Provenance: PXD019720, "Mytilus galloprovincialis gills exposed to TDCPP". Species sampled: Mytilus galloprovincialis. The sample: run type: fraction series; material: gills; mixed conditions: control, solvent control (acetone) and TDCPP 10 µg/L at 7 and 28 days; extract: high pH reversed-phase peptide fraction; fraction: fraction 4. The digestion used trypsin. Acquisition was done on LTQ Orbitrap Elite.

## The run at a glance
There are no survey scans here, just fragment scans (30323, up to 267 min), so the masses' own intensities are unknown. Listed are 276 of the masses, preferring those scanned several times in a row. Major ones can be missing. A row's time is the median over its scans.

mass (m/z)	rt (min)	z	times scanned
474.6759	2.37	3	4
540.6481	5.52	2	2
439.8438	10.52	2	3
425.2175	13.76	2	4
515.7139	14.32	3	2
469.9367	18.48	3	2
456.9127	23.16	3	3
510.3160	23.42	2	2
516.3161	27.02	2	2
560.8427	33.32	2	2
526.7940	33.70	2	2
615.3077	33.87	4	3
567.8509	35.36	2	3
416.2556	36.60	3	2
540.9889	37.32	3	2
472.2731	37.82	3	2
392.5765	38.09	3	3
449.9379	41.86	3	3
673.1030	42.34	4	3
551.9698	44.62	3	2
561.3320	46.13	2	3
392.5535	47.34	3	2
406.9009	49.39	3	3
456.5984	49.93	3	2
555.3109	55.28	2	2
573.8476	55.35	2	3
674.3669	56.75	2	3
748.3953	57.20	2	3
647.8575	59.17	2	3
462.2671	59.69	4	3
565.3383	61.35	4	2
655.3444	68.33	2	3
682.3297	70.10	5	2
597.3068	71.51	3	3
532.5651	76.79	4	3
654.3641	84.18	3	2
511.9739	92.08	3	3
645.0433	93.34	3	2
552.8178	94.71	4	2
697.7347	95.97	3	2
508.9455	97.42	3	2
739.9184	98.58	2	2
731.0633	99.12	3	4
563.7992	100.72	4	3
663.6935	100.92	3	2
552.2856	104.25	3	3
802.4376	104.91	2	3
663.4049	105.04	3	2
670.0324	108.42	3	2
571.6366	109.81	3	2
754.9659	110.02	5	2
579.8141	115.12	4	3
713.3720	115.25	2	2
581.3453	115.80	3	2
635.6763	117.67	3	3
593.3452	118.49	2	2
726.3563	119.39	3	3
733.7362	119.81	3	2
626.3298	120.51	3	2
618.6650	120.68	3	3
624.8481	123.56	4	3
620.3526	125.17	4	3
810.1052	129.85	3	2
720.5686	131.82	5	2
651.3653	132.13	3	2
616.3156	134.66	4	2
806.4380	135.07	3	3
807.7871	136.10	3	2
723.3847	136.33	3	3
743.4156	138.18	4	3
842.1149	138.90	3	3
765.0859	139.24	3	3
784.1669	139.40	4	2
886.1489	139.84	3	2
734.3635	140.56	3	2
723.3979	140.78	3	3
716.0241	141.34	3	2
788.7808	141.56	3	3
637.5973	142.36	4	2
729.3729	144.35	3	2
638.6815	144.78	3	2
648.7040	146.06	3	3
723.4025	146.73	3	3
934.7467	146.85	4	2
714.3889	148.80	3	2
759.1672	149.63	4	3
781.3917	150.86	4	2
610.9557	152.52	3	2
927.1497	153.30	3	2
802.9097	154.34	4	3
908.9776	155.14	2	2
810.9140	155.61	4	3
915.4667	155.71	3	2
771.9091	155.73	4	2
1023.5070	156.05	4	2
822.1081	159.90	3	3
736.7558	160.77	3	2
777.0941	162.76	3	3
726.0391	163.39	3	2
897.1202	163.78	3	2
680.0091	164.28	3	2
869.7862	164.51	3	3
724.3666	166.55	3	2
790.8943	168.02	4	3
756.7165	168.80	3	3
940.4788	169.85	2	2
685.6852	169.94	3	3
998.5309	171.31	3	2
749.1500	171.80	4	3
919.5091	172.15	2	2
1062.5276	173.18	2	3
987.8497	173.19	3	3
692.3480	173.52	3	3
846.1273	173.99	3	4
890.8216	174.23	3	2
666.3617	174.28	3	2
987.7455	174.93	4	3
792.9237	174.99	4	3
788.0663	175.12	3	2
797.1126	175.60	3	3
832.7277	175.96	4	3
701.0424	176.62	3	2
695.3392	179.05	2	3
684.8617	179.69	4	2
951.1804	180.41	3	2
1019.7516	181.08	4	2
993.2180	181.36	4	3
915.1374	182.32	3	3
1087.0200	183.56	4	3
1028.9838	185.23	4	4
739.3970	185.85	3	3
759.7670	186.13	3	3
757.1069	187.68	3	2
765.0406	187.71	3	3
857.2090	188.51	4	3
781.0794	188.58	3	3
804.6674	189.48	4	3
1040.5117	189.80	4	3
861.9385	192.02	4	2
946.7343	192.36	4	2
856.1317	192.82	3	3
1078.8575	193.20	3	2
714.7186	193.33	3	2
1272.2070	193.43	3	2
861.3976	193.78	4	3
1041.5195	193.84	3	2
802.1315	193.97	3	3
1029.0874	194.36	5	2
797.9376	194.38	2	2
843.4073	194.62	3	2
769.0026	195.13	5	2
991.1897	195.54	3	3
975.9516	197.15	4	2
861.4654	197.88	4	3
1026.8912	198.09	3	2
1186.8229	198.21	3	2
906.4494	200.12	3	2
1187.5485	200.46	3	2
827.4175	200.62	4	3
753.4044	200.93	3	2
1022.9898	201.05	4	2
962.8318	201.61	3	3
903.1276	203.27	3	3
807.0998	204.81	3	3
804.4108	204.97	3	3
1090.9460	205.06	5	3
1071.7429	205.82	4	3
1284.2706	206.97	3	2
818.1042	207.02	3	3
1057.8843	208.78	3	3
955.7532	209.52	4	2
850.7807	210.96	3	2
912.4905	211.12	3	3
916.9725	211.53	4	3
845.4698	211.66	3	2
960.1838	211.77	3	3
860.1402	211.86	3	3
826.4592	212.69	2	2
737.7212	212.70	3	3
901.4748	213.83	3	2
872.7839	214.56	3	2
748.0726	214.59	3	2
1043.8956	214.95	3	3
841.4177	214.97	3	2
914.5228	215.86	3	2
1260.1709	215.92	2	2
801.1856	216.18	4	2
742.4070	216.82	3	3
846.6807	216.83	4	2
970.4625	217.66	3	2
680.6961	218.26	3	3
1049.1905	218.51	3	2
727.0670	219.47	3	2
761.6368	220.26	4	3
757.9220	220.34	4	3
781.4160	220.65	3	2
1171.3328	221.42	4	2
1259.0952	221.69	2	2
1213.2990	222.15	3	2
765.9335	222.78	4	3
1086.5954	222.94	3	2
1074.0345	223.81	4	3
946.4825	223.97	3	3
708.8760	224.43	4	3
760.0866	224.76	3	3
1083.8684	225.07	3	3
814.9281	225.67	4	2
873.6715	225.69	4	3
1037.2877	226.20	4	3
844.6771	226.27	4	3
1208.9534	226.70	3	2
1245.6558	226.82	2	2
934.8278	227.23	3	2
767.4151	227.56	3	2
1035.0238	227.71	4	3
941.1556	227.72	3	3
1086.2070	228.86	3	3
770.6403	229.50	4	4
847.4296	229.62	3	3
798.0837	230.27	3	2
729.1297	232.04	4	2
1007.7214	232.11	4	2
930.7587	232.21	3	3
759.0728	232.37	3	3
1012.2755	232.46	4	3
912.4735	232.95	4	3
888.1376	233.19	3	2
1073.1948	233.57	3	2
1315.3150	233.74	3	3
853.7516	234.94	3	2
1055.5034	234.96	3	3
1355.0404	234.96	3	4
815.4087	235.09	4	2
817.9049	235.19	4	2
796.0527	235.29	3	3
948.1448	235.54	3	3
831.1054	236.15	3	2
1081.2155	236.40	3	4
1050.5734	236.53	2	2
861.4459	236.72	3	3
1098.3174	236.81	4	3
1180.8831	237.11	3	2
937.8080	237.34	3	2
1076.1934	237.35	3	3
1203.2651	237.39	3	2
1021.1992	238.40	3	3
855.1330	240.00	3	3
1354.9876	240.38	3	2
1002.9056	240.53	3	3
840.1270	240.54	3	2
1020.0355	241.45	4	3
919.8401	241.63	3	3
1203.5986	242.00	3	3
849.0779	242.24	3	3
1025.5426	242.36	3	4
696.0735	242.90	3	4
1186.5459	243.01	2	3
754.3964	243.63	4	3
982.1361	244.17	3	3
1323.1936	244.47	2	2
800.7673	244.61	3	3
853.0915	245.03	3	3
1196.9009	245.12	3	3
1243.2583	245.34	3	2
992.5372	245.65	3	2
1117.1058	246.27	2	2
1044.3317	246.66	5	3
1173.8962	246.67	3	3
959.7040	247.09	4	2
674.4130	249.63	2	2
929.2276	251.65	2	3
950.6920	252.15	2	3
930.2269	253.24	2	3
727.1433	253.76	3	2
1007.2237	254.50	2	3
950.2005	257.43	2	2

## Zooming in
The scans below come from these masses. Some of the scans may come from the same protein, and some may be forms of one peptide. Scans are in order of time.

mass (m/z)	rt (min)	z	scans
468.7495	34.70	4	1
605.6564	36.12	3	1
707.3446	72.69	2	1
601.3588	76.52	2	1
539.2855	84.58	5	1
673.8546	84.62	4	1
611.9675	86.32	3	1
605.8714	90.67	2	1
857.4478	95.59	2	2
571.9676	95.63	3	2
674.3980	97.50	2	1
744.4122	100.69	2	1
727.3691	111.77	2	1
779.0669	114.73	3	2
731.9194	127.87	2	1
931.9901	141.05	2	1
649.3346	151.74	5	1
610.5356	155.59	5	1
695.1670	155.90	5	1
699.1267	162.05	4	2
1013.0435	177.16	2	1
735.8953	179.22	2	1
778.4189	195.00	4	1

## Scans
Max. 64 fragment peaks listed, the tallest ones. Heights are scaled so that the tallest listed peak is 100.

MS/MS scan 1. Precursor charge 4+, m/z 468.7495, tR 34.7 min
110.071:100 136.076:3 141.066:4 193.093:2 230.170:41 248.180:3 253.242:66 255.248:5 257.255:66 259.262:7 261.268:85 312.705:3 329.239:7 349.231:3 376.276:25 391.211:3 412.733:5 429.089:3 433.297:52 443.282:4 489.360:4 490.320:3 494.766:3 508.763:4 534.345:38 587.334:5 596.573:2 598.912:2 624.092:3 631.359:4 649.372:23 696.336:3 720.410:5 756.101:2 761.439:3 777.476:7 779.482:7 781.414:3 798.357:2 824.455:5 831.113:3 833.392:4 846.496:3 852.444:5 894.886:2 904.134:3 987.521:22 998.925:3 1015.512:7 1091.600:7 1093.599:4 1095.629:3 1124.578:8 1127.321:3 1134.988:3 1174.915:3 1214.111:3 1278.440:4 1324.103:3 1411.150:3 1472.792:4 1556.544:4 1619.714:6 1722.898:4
Fragment matches:
376.28	y1
433.30	y2
534.35	y3
649.37	y4
720.41	y5
329.24	b1
443.28	b2
587.33	b4
781.41	b5
391.21	b5++
1015.51	b7
631.36	y4-H2O
987.52	a7
110.07	imm H
136.08	imm Y
230.17	cleaved tag
Plausible peptides: {"[+229.1629]-VNSGH[+57.0215]AYHADTGK[+229.1629]": 0.75}

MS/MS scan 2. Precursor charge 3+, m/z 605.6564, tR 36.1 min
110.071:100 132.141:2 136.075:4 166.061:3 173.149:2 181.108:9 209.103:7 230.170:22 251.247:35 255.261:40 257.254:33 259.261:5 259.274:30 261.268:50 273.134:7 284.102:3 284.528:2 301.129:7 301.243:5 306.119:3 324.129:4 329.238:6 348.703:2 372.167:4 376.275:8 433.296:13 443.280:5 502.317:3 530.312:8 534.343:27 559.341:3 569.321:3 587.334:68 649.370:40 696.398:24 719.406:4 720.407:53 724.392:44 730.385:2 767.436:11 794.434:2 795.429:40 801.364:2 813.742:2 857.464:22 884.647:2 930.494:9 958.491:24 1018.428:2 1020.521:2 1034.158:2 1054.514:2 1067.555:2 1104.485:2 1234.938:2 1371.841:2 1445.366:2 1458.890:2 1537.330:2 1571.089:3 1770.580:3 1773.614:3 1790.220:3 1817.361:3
Fragment matches:
376.28	y1
433.30	y2
534.34	y3
649.37	y4
720.41	y5
857.46	y6
1020.52	y7
329.24	b1
443.28	b2
530.31	b3
587.33	b4
724.39	b5
795.43	b6
958.49	b7
569.32	b4-H2O
301.24	a1
502.32	a3
559.34	a4
696.40	a5
767.44	a6
930.49	a7
181.11	int. HA-CO
209.10	int. HA
273.13	int. YH-CO
301.13	int. YH
324.13	int. HAD
372.17	int. HAY
110.07	imm H
136.08	imm Y
230.17	cleaved tag
Plausible peptides: {"[+229.1629]-VNSGHAYHADTGK[+229.1629]": 0.99}

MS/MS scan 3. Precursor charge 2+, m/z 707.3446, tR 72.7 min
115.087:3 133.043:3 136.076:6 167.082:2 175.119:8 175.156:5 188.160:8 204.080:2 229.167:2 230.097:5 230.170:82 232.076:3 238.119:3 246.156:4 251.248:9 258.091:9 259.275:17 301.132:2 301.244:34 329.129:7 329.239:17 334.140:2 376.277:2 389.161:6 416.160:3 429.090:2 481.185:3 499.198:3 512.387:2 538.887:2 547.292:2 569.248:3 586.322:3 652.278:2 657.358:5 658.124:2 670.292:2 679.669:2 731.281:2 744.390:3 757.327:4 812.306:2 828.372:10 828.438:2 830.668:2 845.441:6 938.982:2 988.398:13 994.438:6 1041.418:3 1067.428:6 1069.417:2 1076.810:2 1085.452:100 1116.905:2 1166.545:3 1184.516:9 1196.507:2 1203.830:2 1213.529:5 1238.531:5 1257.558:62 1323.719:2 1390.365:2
Fragment matches:
175.12	y1
246.16	y2
569.25	y4
670.29	y5
757.33	y6
828.37	y7
988.40	y8
1085.45	y9
329.24	b1
586.32	b3
657.36	b4
744.39	b5
845.44	b6
389.16	y3-NH3
652.28	y5-H2O
1067.43	y9-H2O
301.24	a1
204.08	int. C[+57.0215]A-CO
230.10	int. PC[+57.0215]-CO
232.08	int. C[+57.0215]A
258.09	int. PC[+57.0215]
329.13	int. PC[+57.0215]A
416.16	int. PC[+57.0215]AS
133.04	imm C(cam)
136.08	imm Y
230.17	cleaved tag
Plausible peptides: {"[+229.1629]-VPC[+57.0215]ASTYC[+57.0215]AR": 0.99}

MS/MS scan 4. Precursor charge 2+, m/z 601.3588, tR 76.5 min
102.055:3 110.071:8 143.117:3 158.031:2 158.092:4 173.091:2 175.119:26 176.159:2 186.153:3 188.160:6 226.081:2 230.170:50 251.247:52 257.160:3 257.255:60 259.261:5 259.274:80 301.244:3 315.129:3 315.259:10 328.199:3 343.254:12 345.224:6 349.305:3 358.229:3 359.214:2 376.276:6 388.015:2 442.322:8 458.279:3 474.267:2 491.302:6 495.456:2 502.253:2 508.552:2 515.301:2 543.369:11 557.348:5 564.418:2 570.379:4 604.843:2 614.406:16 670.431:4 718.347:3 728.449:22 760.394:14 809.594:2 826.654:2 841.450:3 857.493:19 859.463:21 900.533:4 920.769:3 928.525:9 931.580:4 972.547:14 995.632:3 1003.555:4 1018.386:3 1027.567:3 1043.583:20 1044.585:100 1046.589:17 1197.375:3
Fragment matches:
175.12	y1
345.22	y3
474.27	y4
760.39	y7
859.46	y8
343.25	b1
442.32	b2
543.37	b3
614.41	b4
728.45	b5
857.49	b6
928.53	b7
158.09	y1-NH3
257.16	y2-NH3
328.20	y3-NH3
841.45	y8-H2O
315.26	a1
900.53	a7
315.13	int. ANE
102.06	imm E
230.17	cleaved tag
Plausible peptides: {"[+229.1629]-LVTANEAVR": 0.99}

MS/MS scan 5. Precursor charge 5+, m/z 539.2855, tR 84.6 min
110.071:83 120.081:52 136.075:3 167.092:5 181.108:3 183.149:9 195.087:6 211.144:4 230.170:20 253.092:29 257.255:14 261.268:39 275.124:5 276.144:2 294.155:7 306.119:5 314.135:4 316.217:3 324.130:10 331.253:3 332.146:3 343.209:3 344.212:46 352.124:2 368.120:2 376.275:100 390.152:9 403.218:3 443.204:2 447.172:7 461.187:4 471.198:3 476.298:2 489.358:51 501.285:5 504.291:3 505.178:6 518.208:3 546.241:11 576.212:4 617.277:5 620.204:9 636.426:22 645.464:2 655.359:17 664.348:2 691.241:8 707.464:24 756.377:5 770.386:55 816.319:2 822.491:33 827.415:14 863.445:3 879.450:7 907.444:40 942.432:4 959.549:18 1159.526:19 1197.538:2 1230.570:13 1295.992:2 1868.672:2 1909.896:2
Fragment matches:
376.28	y1
489.36	y2
636.43	y3
707.46	y4
822.49	y5
959.55	y6
344.21	b1
655.36	b4
770.39	b5
907.44	b6
1159.53	b8
1230.57	b9
316.22	a1
879.45	a6
167.09	int. GH-CO
183.15	int. PI-CO
195.09	int. GH
211.14	int. PI
253.09	int. DH
275.12	int. HH
294.16	int. VGH
324.13	int. HDA
332.15	int. GHH
368.12	int. DDH
390.15	int. DHH
447.17	int. GHHD
461.19	int. HHDA
471.20	int. HDAF
504.29	int. PIVGH
505.18	int. DDHH
110.07	imm H
120.08	imm F
230.17	cleaved tag
Plausible peptides: {"[+229.1629]-NPVDDHHDAPIVGHHDAFLK[+229.1629]": 0.99}

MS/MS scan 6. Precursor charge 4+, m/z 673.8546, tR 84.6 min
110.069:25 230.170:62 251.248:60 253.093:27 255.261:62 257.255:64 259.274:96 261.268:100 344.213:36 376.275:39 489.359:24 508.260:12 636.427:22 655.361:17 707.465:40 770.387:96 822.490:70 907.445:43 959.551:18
The same neutral mass as scan 5, in a different charge state and at about the same time. The peaks in common include that scan's b5, b6, y1, y2, y3, y4, y5 and y6.
Fragment matches:
376.28	y1
489.36	y2
636.43	y3
707.47	y4
822.49	y5
959.55	y6
344.21	b1
655.36	b4
770.39	b5
907.45	b6
253.09	int. DH
110.07	imm H
230.17	cleaved tag
Plausible peptides: {"[+229.1629]-NPVDDHHDAPIVGHHDAFLK[+229.1629]": 0.99}

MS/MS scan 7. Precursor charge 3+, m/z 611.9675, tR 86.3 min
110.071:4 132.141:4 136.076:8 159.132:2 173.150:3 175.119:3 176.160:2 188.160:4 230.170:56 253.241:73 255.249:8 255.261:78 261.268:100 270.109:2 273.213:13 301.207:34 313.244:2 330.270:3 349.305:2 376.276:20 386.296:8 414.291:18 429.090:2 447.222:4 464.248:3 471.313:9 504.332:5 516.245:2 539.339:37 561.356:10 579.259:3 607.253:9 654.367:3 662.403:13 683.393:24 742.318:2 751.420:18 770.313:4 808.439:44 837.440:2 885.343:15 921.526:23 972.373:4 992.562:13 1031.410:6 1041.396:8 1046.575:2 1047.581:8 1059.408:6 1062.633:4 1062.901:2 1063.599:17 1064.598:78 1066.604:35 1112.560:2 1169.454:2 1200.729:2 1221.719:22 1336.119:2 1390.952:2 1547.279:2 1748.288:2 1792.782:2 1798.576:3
Fragment matches:
376.28	y1
504.33	y3
561.36	y4
662.40	y5
447.22	b2
607.25	b3
770.31	b4
885.34	b5
972.37	b6
1059.41	b7
1046.58	y9-H2O
1041.40	b7-H2O
579.26	a3
742.32	a4
1031.41	a7
136.08	imm Y
230.17	cleaved tag
Plausible peptides: {"[+229.1629]-GC[+57.0215]C[+57.0215]YDSSITGGAK[+229.1629]": 0.99}
Probably mixed in: [+229.1629]-AIGPDYK[+229.1629], charge 2, m/z 611.37; its peaks: b2 414.29, b3 471.31, y2 539.34, y3 654.37, b5 683.39, y4 751.42, y5 808.44, y6 921.53

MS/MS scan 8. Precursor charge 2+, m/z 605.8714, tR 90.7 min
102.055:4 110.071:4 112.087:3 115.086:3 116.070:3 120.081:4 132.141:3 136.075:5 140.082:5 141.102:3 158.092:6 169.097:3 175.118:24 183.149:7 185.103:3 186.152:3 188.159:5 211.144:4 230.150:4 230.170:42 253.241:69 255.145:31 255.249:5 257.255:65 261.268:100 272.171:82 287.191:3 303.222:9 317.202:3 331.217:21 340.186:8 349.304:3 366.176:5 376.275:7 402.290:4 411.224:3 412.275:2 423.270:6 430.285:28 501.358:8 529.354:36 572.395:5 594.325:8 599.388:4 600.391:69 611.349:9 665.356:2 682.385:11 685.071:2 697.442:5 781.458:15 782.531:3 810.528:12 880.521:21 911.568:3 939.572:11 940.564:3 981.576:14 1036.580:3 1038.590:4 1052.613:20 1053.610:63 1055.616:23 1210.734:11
Fragment matches:
175.12	y1
272.17	y2
611.35	y5
682.39	y6
781.46	y7
880.52	y8
331.22	b1
430.29	b2
529.35	b3
600.39	b4
697.44	b5
810.53	b6
939.57	b7
158.09	y1-NH3
255.15	y2-NH3
594.33	y5-NH3
665.36	y6-NH3
412.28	b2-H2O
303.22	a1
402.29	a2
501.36	a3
572.40	a4
782.53	a6
1210.73	parent
141.10	int. AP-CO
169.10	int. AP
183.15	int. PI-CO
211.14	int. PI
340.19	int. PIE
411.22	int. APIE
102.06	imm E
112.09	imm R-NH3
230.17	cleaved tag
Plausible peptides: {"[+229.1629]-TVVAPIEPR": 0.99}

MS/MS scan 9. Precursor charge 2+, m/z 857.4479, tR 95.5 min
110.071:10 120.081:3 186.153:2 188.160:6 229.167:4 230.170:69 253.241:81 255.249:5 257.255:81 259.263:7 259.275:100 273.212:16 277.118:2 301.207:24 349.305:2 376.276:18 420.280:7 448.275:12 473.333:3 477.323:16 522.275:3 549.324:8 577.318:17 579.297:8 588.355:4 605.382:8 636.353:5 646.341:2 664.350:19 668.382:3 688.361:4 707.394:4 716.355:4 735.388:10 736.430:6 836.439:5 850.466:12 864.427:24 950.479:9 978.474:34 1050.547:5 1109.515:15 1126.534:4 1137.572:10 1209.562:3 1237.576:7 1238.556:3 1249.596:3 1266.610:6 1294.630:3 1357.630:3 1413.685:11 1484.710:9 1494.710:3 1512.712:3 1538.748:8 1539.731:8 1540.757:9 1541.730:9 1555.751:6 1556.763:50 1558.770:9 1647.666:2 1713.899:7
Fragment matches:
376.28	y1
477.32	y2
605.38	y3
736.43	y4
850.47	y5
1050.55	y7
1137.57	y8
1266.61	y9
1413.69	y10
301.21	b1
448.28	b2
577.32	b3
664.35	b4
735.39	b5
864.43	b6
978.47	b7
1109.52	b8
1237.58	b9
588.36	y3-NH3
1249.60	y9-NH3
646.34	b4-H2O
273.21	a1
420.28	a2
549.32	a3
636.35	a4
707.39	a5
836.44	a6
950.48	a7
1713.90	parent
120.08	imm F
230.17	cleaved tag
Plausible peptides: {"[+229.1629]-AFESAENMQTK[+229.1629]": 0.99}

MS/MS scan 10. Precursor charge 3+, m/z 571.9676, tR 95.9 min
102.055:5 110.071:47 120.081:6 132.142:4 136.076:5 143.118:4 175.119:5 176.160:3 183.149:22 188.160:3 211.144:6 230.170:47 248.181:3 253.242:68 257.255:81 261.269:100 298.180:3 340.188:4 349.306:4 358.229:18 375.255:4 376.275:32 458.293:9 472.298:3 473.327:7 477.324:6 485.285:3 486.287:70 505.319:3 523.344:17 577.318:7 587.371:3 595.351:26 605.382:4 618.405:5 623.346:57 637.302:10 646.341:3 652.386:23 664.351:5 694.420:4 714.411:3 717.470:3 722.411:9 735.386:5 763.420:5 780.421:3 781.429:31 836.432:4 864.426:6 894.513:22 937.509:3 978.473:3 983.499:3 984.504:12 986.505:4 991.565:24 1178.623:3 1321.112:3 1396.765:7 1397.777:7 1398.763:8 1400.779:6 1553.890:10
Same neutral mass as scan 9, in a different charge state and at about the same time. The peaks in common include scan 9's b3, b4, b5, b6, b7, y1, y2 and y3.
Fragment matches:
376.28	y1
477.32	y2
605.38	y3
577.32	b3
664.35	b4
735.39	b5
864.43	b6
978.47	b7
587.37	y3-H2O
646.34	b4-H2O
836.43	a6
102.06	imm E
120.08	imm F
230.17	cleaved tag
Plausible peptides: {"[+229.1629]-AFESAENMQTK[+229.1629]": 0.90}
Probably mixed in: [+229.1629]-QQHVPLEEFK[+229.1629], charge 3, m/z 571.66; its peaks: b2 486.29, y2 523.34, b3 623.35, y3 652.39, b4 722.41, y4 781.43, y5 894.51, y6 991.57

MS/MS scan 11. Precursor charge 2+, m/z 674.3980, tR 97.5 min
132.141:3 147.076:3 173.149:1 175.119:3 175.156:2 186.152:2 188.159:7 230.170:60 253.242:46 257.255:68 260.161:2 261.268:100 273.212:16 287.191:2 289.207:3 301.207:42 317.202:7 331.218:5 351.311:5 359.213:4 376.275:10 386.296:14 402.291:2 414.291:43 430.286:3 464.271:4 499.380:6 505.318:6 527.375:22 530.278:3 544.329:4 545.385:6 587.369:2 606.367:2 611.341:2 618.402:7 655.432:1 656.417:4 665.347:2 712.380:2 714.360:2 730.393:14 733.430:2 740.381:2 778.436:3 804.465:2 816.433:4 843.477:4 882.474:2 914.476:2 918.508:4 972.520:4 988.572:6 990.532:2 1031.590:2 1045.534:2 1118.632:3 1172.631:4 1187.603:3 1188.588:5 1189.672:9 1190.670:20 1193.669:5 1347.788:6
Fragment matches:
376.28	y1
505.32	y2
618.40	y3
733.43	y4
804.47	y5
918.51	y6
1031.59	y7
317.20	b1
430.29	b2
544.33	b3
730.39	b5
843.48	b6
972.52	b7
712.38	b5-H2O
289.21	a1
402.29	a2
1347.79	parent
230.17	cleaved tag
Plausible peptides: {"[+229.1629]-SLNADLEK[+229.1629]": 0.90}

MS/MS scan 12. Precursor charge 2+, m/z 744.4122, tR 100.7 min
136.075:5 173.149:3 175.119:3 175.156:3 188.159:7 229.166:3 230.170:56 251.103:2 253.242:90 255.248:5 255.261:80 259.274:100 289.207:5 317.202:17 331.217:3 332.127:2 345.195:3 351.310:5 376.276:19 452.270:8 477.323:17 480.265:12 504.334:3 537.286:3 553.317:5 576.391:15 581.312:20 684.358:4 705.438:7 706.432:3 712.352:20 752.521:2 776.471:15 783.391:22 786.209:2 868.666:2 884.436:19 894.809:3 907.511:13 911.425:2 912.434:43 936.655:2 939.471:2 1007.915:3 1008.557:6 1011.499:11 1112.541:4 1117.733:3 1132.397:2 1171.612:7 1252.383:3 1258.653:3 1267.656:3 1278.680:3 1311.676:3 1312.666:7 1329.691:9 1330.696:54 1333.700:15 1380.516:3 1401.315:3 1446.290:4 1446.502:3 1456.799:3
Fragment matches:
376.28	y1
477.32	y2
576.39	y3
705.44	y4
776.47	y5
907.51	y6
1008.56	y7
1171.61	y8
317.20	b1
480.27	b2
581.31	b3
712.35	b4
783.39	b5
912.43	b6
1011.50	b7
1112.54	b8
289.21	a1
452.27	a2
553.32	a3
684.36	a4
884.44	a6
332.13	int. MAE
136.08	imm Y
230.17	cleaved tag
Plausible peptides: {"[+229.1629]-SYTMAEVTK[+229.1629]": 0.99}

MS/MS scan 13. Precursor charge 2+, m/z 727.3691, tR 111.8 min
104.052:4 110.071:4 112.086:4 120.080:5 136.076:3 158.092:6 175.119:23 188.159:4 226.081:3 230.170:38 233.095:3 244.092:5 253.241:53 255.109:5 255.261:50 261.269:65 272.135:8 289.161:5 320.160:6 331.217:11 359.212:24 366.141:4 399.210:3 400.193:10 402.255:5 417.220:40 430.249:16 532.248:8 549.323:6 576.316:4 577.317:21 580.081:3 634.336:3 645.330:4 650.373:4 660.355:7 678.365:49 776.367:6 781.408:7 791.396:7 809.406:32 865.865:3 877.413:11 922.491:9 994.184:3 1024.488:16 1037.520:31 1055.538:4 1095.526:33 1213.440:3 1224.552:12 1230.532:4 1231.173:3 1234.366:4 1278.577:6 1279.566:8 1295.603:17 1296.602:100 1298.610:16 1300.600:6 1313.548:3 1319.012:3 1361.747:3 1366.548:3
Fragment matches:
175.12	y1
289.16	y2
417.22	y3
532.25	y4
645.33	y5
776.37	y6
877.41	y7
1024.49	y8
1095.53	y9
359.21	b1
430.25	b2
577.32	b3
678.37	b4
809.41	b5
922.49	b6
1037.52	b7
158.09	y1-NH3
272.14	y2-NH3
399.21	y3-H2O
400.19	y3-NH3
660.36	b4-H2O
791.40	b5-H2O
331.22	a1
402.26	a2
549.32	a3
650.37	a4
781.41	a5
233.10	int. TM
244.09	int. DQ
320.16	int. AFT
104.05	imm M
112.09	imm R-NH3
120.08	imm F
230.17	cleaved tag
Plausible peptides: {"[+229.1629]-EAFTMIDQNR": 0.75}

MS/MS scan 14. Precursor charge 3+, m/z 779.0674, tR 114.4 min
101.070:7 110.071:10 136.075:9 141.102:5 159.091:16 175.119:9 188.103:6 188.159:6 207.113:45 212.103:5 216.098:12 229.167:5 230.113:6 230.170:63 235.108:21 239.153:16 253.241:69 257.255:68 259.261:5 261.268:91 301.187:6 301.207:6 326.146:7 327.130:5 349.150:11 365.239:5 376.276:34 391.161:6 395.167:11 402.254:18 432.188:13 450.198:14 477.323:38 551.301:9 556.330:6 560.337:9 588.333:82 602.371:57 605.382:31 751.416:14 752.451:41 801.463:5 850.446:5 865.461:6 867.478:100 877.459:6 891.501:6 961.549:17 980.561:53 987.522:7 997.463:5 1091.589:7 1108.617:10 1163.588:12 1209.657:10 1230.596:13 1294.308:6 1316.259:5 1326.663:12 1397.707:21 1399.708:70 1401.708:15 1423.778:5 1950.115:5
Fragment matches:
376.28	y1
602.37	y3
801.46	y5
987.52	y7
301.21	b1
402.25	b2
588.33	b3
560.34	a3
101.07	imm Q
110.07	imm H
159.09	imm W
230.17	cleaved tag
Plausible peptides: {"[+229.1629]-ATWPPHWNEGEAQPEK[+229.1629]": 0.99}

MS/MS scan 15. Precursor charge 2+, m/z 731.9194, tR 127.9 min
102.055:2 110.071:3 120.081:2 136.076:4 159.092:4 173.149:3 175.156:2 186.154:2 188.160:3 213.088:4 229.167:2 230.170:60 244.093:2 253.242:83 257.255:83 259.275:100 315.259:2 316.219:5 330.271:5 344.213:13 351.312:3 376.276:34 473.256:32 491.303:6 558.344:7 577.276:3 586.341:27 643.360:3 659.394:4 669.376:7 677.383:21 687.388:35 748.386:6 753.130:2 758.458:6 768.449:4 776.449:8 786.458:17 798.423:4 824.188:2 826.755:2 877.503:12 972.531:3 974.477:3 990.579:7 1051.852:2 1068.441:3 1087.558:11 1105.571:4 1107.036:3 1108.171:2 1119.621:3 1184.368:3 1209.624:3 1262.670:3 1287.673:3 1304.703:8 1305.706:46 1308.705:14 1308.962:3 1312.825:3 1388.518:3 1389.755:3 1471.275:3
Fragment matches:
376.28	y1
491.30	y2
677.38	y3
776.45	y4
877.50	y5
990.58	y6
1119.62	y7
344.21	b1
473.26	b2
586.34	b3
687.39	b4
786.46	b5
972.53	b6
1087.56	b7
669.38	b4-H2O
768.45	b5-H2O
316.22	a1
558.34	a3
659.39	a4
758.46	a5
102.06	imm E
159.09	imm W
230.17	cleaved tag
Plausible peptides: {"[+229.1629]-NELTVWDK[+229.1629]": 0.99}

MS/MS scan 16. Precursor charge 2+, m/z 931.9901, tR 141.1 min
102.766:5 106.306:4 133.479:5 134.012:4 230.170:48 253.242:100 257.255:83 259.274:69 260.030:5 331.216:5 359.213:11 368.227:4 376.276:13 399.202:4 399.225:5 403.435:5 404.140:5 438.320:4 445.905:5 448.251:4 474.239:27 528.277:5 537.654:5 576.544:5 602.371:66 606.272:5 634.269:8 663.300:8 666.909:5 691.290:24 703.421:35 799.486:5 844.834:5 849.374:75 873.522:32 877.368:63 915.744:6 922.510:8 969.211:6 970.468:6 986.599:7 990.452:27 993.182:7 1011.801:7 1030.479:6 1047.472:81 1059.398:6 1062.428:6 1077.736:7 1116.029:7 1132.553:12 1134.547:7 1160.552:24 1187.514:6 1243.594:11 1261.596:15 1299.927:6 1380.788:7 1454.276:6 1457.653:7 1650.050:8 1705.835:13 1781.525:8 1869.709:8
Fragment matches:
376.28	y1
602.37	y3
703.42	y4
873.52	y6
986.60	y7
359.21	b1
474.24	b2
634.27	b3
691.29	b4
877.37	b5
990.45	b6
1047.47	b7
1160.55	b8
1261.60	b9
1243.59	b9-H2O
331.22	a1
606.27	a3
663.30	a4
849.37	a5
404.14	int. C[+57.0215]GW
230.17	cleaved tag
Plausible peptides: {"[+229.1629]-EDC[+57.0215]GWIGITPEK[+229.1629]": 0.99}

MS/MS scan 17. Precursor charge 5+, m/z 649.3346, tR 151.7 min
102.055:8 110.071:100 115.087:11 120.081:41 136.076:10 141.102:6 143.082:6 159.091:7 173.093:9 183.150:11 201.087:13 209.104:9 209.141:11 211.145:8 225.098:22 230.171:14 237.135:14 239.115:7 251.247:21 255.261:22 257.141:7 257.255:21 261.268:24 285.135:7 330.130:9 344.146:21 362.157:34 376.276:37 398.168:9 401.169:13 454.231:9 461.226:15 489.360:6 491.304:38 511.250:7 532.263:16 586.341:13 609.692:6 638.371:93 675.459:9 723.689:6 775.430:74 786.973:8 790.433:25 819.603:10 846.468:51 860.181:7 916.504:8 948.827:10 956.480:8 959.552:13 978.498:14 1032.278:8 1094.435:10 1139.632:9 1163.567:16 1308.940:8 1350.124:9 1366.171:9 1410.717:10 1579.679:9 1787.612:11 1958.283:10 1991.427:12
Fragment matches:
376.28	y1
491.30	y2
638.37	y3
775.43	y4
846.47	y5
959.55	y6
225.10	b2
362.16	b3
461.23	b4
532.26	b5
344.15	b3-H2O
115.09	int. AA-CO
143.08	int. AA
173.09	int. AE-CO
183.15	int. PI-CO
201.09	int. AE
209.10	int. AH
209.14	int. HV-CO
211.15	int. PI
237.14	int. HV
239.12	int. TH
257.14	int. HF-CO
285.14	int. HF
330.13	int. AEE
401.17	int. AAEE
454.23	int. PIEN
102.06	imm E
110.07	imm H
120.08	imm F
230.17	cleaved tag
Plausible peptides: {"SHHVAFSAELTHPIENIAAEEIAHFDK[+229.1629]": 0.90}

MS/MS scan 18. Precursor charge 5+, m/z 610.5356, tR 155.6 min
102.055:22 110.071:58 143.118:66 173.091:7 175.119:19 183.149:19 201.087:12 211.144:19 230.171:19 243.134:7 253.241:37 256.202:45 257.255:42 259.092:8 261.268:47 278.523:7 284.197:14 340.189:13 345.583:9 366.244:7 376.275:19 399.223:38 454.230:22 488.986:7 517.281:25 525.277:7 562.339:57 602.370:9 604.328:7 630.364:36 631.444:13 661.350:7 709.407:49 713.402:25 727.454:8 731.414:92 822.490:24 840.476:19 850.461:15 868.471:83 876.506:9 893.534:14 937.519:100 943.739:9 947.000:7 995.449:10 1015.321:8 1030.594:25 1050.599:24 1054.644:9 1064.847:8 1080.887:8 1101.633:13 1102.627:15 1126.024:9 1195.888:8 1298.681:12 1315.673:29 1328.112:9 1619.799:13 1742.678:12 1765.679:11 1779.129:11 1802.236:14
Fragment matches:
175.12	y1
631.44	y3
893.53	y5
1030.59	y6
1101.63	y7
517.28	b3
630.36	b4
731.41	b5
868.47	b6
604.33	b9++
661.35	b10++
876.51	y5-NH3
713.40	b5-H2O
850.46	b6-H2O
602.37	a4
840.48	a6
340.19	int. PIE
454.23	int. PIEN
102.06	imm E
110.07	imm H
230.17	cleaved tag
1102.63	y7 13C
Plausible peptides: {"[+229.1629]-SAELTHPIENIAAEEIAHFDK[+229.1629]VR": 0.99}

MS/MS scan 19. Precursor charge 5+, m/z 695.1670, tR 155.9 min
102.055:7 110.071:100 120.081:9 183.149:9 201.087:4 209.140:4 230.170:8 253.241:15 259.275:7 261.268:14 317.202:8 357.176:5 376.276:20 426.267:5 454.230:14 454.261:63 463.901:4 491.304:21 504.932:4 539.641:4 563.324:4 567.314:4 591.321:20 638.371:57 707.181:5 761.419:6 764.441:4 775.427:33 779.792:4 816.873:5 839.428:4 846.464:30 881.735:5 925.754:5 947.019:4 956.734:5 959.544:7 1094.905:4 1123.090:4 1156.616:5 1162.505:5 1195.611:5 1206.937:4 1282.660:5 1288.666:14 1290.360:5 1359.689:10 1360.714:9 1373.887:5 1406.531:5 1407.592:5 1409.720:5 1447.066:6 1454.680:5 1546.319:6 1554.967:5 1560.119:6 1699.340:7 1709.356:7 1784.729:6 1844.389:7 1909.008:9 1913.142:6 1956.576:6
Relative to scan 17, the neutral mass is about 229.16 Da heavier. Shared peaks include scan 17's y1, y2, y3, y4, y5 and y6. Shifted by that mass: that scan's b2 to 454.26, b3 to 591.32, b5 to 761.42.
Fragment matches:
376.28	y1
491.30	y2
638.37	y3
775.43	y4
846.46	y5
959.54	y6
1288.67	y9
1359.69	y10
1282.66	y21++
317.20	b1
454.26	b2
591.32	b3
761.42	b5
1195.61	b9
1409.72	b11
1909.01	y15-NH3
426.27	a2
563.32	a3
201.09	int. AE
357.18	int. IEN
454.23	int. PIEN
567.31	int. PIENI
102.06	imm E
110.07	imm H
120.08	imm F
230.17	cleaved tag
Plausible peptides: {"[+229.1629]-SHHVAFSAELTHPIENIAAEEIAHFDK[+229.1629]": 0.99}

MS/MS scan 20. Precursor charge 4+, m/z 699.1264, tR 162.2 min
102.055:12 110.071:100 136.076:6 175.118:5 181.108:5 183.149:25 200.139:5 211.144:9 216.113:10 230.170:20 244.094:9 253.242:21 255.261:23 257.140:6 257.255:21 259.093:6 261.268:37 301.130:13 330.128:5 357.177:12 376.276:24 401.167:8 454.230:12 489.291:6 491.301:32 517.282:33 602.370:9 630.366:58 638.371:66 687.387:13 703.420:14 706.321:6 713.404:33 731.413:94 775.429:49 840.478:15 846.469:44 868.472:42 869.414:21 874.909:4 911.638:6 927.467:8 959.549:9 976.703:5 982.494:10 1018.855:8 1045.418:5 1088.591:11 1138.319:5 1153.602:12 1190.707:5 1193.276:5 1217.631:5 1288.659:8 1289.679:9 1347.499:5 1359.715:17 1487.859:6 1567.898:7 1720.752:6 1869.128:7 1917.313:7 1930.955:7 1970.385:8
Against scan 18, the neutral mass is about 255.17 Da lighter. Shared peaks include that scan's b3, b4, b5 and b6. Shifted by that mass: that scan's y3 to 376.28 (y1 here), y5 to 638.37 (y3 here), y6 to 775.43 (y4 here), y7 to 846.47 (y5 here).
Fragment matches:
376.28	y1
491.30	y2
638.37	y3
775.43	y4
846.47	y5
959.55	y6
1088.59	y7
1217.63	y8
1359.72	y10
517.28	b3
630.37	b4
731.41	b5
868.47	b6
713.40	b5-H2O
489.29	a3
602.37	a4
703.42	a5
840.48	a6
183.15	int. PI-CO
211.14	int. PI
244.09	int. EN
259.09	int. EE
330.13	int. AEE
357.18	int. IEN
401.17	int. AAEE
454.23	int. PIEN
102.06	imm E
110.07	imm H
230.17	cleaved tag
Plausible peptides: {"[+229.1629]-SAELTHPIENIAAEEIAHFDK[+229.1629]": 0.99}

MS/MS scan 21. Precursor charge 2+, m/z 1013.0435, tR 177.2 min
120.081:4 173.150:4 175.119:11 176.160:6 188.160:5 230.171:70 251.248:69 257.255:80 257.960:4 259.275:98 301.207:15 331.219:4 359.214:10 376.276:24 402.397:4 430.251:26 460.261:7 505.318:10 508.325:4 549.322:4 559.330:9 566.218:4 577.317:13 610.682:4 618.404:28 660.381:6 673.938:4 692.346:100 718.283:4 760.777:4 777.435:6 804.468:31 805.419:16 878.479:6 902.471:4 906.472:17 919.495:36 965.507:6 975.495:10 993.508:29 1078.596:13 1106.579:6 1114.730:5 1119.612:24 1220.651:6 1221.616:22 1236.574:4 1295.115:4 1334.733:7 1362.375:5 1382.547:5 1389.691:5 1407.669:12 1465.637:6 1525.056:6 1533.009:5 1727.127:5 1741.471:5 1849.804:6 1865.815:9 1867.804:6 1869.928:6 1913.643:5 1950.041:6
Against scan 11, this peptide measures about 677.29 Da heavier. Recurring here: scan 11's y1, y2, y3 and y5. Shifted by that mass: that scan's b3 to 1221.62 (b9 here), b5 to 1407.67 (b11 here).
Fragment matches:
376.28	y1
505.32	y2
618.40	y3
804.47	y5
919.50	y6
1119.61	y8
1220.65	y9
301.21	b1
430.25	b2
577.32	b3
692.35	b4
805.42	b5
906.47	b6
993.51	b7
1221.62	b9
1407.67	b11
902.47	y6-NH3
975.50	b7-H2O
549.32	a3
777.44	a5
878.48	a6
120.08	imm F
230.17	cleaved tag
Plausible peptides: {"[+229.1629]-AEFDLTSLN[+0.9840]ADLEK[+229.1629]": 0.99}

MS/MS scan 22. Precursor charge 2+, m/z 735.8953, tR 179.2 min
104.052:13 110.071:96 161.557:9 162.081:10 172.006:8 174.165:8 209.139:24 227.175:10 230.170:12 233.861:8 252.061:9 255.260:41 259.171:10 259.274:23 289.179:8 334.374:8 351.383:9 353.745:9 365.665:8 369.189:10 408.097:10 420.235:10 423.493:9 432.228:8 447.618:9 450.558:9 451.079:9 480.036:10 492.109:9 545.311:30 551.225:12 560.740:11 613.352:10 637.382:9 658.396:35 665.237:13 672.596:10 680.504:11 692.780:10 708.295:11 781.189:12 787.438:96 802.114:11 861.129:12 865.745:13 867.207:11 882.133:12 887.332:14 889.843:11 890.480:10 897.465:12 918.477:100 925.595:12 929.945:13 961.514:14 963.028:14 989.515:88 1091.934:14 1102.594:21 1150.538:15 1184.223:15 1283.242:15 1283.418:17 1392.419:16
Fragment matches:
369.19	y3
432.23	b2
545.31	b3
658.40	b4
787.44	b5
918.48	b6
989.52	b7
1102.59	b8
890.48	a6
961.51	a7
227.18	int. IL
104.05	imm M
110.07	imm H
230.17	cleaved tag
Plausible peptides: {"[+229.1629]-DSILEMALHVN": 0.99}

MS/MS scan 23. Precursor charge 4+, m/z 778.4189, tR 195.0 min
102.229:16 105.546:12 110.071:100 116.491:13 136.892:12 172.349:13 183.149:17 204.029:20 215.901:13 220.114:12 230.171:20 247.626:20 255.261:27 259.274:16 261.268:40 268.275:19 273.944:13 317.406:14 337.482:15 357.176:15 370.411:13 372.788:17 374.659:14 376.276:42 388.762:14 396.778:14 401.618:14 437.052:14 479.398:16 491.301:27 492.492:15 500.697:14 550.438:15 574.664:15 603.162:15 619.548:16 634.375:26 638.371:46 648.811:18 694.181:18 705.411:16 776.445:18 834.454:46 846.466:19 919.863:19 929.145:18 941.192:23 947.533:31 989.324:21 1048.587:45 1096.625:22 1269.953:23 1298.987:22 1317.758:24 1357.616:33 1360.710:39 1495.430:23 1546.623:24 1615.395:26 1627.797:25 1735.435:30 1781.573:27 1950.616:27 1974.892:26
Against scan 17, this peptide measures about 131.99 Da lighter. Shared peaks include scan 17's y1, y2, y3 and y5.
Fragment matches:
376.28	y1
491.30	y2
638.37	y3
846.47	y5
634.38	b4
705.41	b5
834.45	b6
947.53	b7
1048.59	b8
357.18	int. IEN
110.07	imm H
230.17	cleaved tag
Plausible peptides: {"[+229.1629]-VAFSAELTHPIENIAAEEIAHFDK[+229.1629]": 0.90}

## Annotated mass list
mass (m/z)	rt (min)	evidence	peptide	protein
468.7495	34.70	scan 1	[+229.1629]-VNSGH[+57.0215]AYHADTGK[+229.1629] (uncertain)	MgC1q6, if the peptide is right
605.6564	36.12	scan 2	[+229.1629]-VNSGHAYHADTGK[+229.1629]	MgC1q6
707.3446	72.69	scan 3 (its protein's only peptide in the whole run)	[+229.1629]-VPC[+57.0215]ASTYC[+57.0215]AR	Myticin C (H6BJ88) (rests on one peptide)
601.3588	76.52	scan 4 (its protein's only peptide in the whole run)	[+229.1629]-LVTANEAVR	Triokinase/FMN cyclase (A0A8B6CPN8) (rests on one peptide)
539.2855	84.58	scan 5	[+229.1629]-NPVDDHHDAPIVGHHDAFLK[+229.1629]	MgC1q6
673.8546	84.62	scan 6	[+229.1629]-NPVDDHHDAPIVGHHDAFLK[+229.1629]	MgC1q6
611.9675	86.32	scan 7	[+229.1629]-GC[+57.0215]C[+57.0215]YDSSITGGAK[+229.1629]	P-type domain-containing protein (A0A8B6D9K2)
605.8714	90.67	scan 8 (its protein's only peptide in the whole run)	[+229.1629]-TVVAPIEPR	Uncharacterized protein (A0A8B6EUJ0) (rests on one peptide)
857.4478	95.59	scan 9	[+229.1629]-AFESAENMQTK[+229.1629]	Glutathione S-transferase (A0A8B6BF20)
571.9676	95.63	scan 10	[+229.1629]-AFESAENMQTK[+229.1629]	Glutathione S-transferase (A0A8B6BF20)
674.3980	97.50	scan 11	[+229.1629]-SLNADLEK[+229.1629]	MgC1q6
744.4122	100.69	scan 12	[+229.1629]-SYTMAEVTK[+229.1629]	Branched-chain-amino-acid aminotransferase (A0A8B6BGF5)
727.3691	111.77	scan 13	[+229.1629]-EAFTMIDQNR (uncertain)	-
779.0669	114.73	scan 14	[+229.1629]-ATWPPHWNEGEAQPEK[+229.1629]	Glutathione S-transferase (A0A8B6BF20)
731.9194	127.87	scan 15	[+229.1629]-NELTVWDK[+229.1629]	Glutathione S-transferase (A0A8B6BF20)
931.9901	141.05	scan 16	[+229.1629]-EDC[+57.0215]GWIGITPEK[+229.1629]	P-type domain-containing protein (A0A8B6D9K2)
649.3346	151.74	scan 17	SHHVAFSAELTHPIENIAAEEIAHFDK[+229.1629]	MgC1q6
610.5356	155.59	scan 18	[+229.1629]-SAELTHPIENIAAEEIAHFDK[+229.1629]VR	MgC1q6
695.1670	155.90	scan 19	[+229.1629]-SHHVAFSAELTHPIENIAAEEIAHFDK[+229.1629]	MgC1q6
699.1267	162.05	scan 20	[+229.1629]-SAELTHPIENIAAEEIAHFDK[+229.1629]	MgC1q6
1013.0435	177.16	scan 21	[+229.1629]-AEFDLTSLN[+0.9840]ADLEK[+229.1629]	MgC1q6
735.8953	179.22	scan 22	[+229.1629]-DSILEMALHVN	MgC1q6
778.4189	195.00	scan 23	[+229.1629]-VAFSAELTHPIENIAAEEIAHFDK[+229.1629]	MgC1q6

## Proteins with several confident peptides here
- Scans 2, 5, 6, 11, 17, 18, 19, 20, 21, 22 and 23: 9 peptides of Putative C1q domain containing protein MgC1q6 (MgC1q6, F0V443). These scans cover residues 24-57, 100-141 and 161-171 of its 231 residues. Scan 1 may belong here too.
- Scans 7 and 16: 2 peptides of P-type domain-containing protein (MGAL_10B015220, A0A8B6D9K2). These scans cover residues 30-41 and 46-58 of its 209 residues.
- Scans 9, 10, 14 and 15: 3 peptides of Glutathione S-transferase (MGAL_10B042875, A0A8B6BF20). These scans cover residues 101-111, 142-149 and 206-221 of its 228 residues.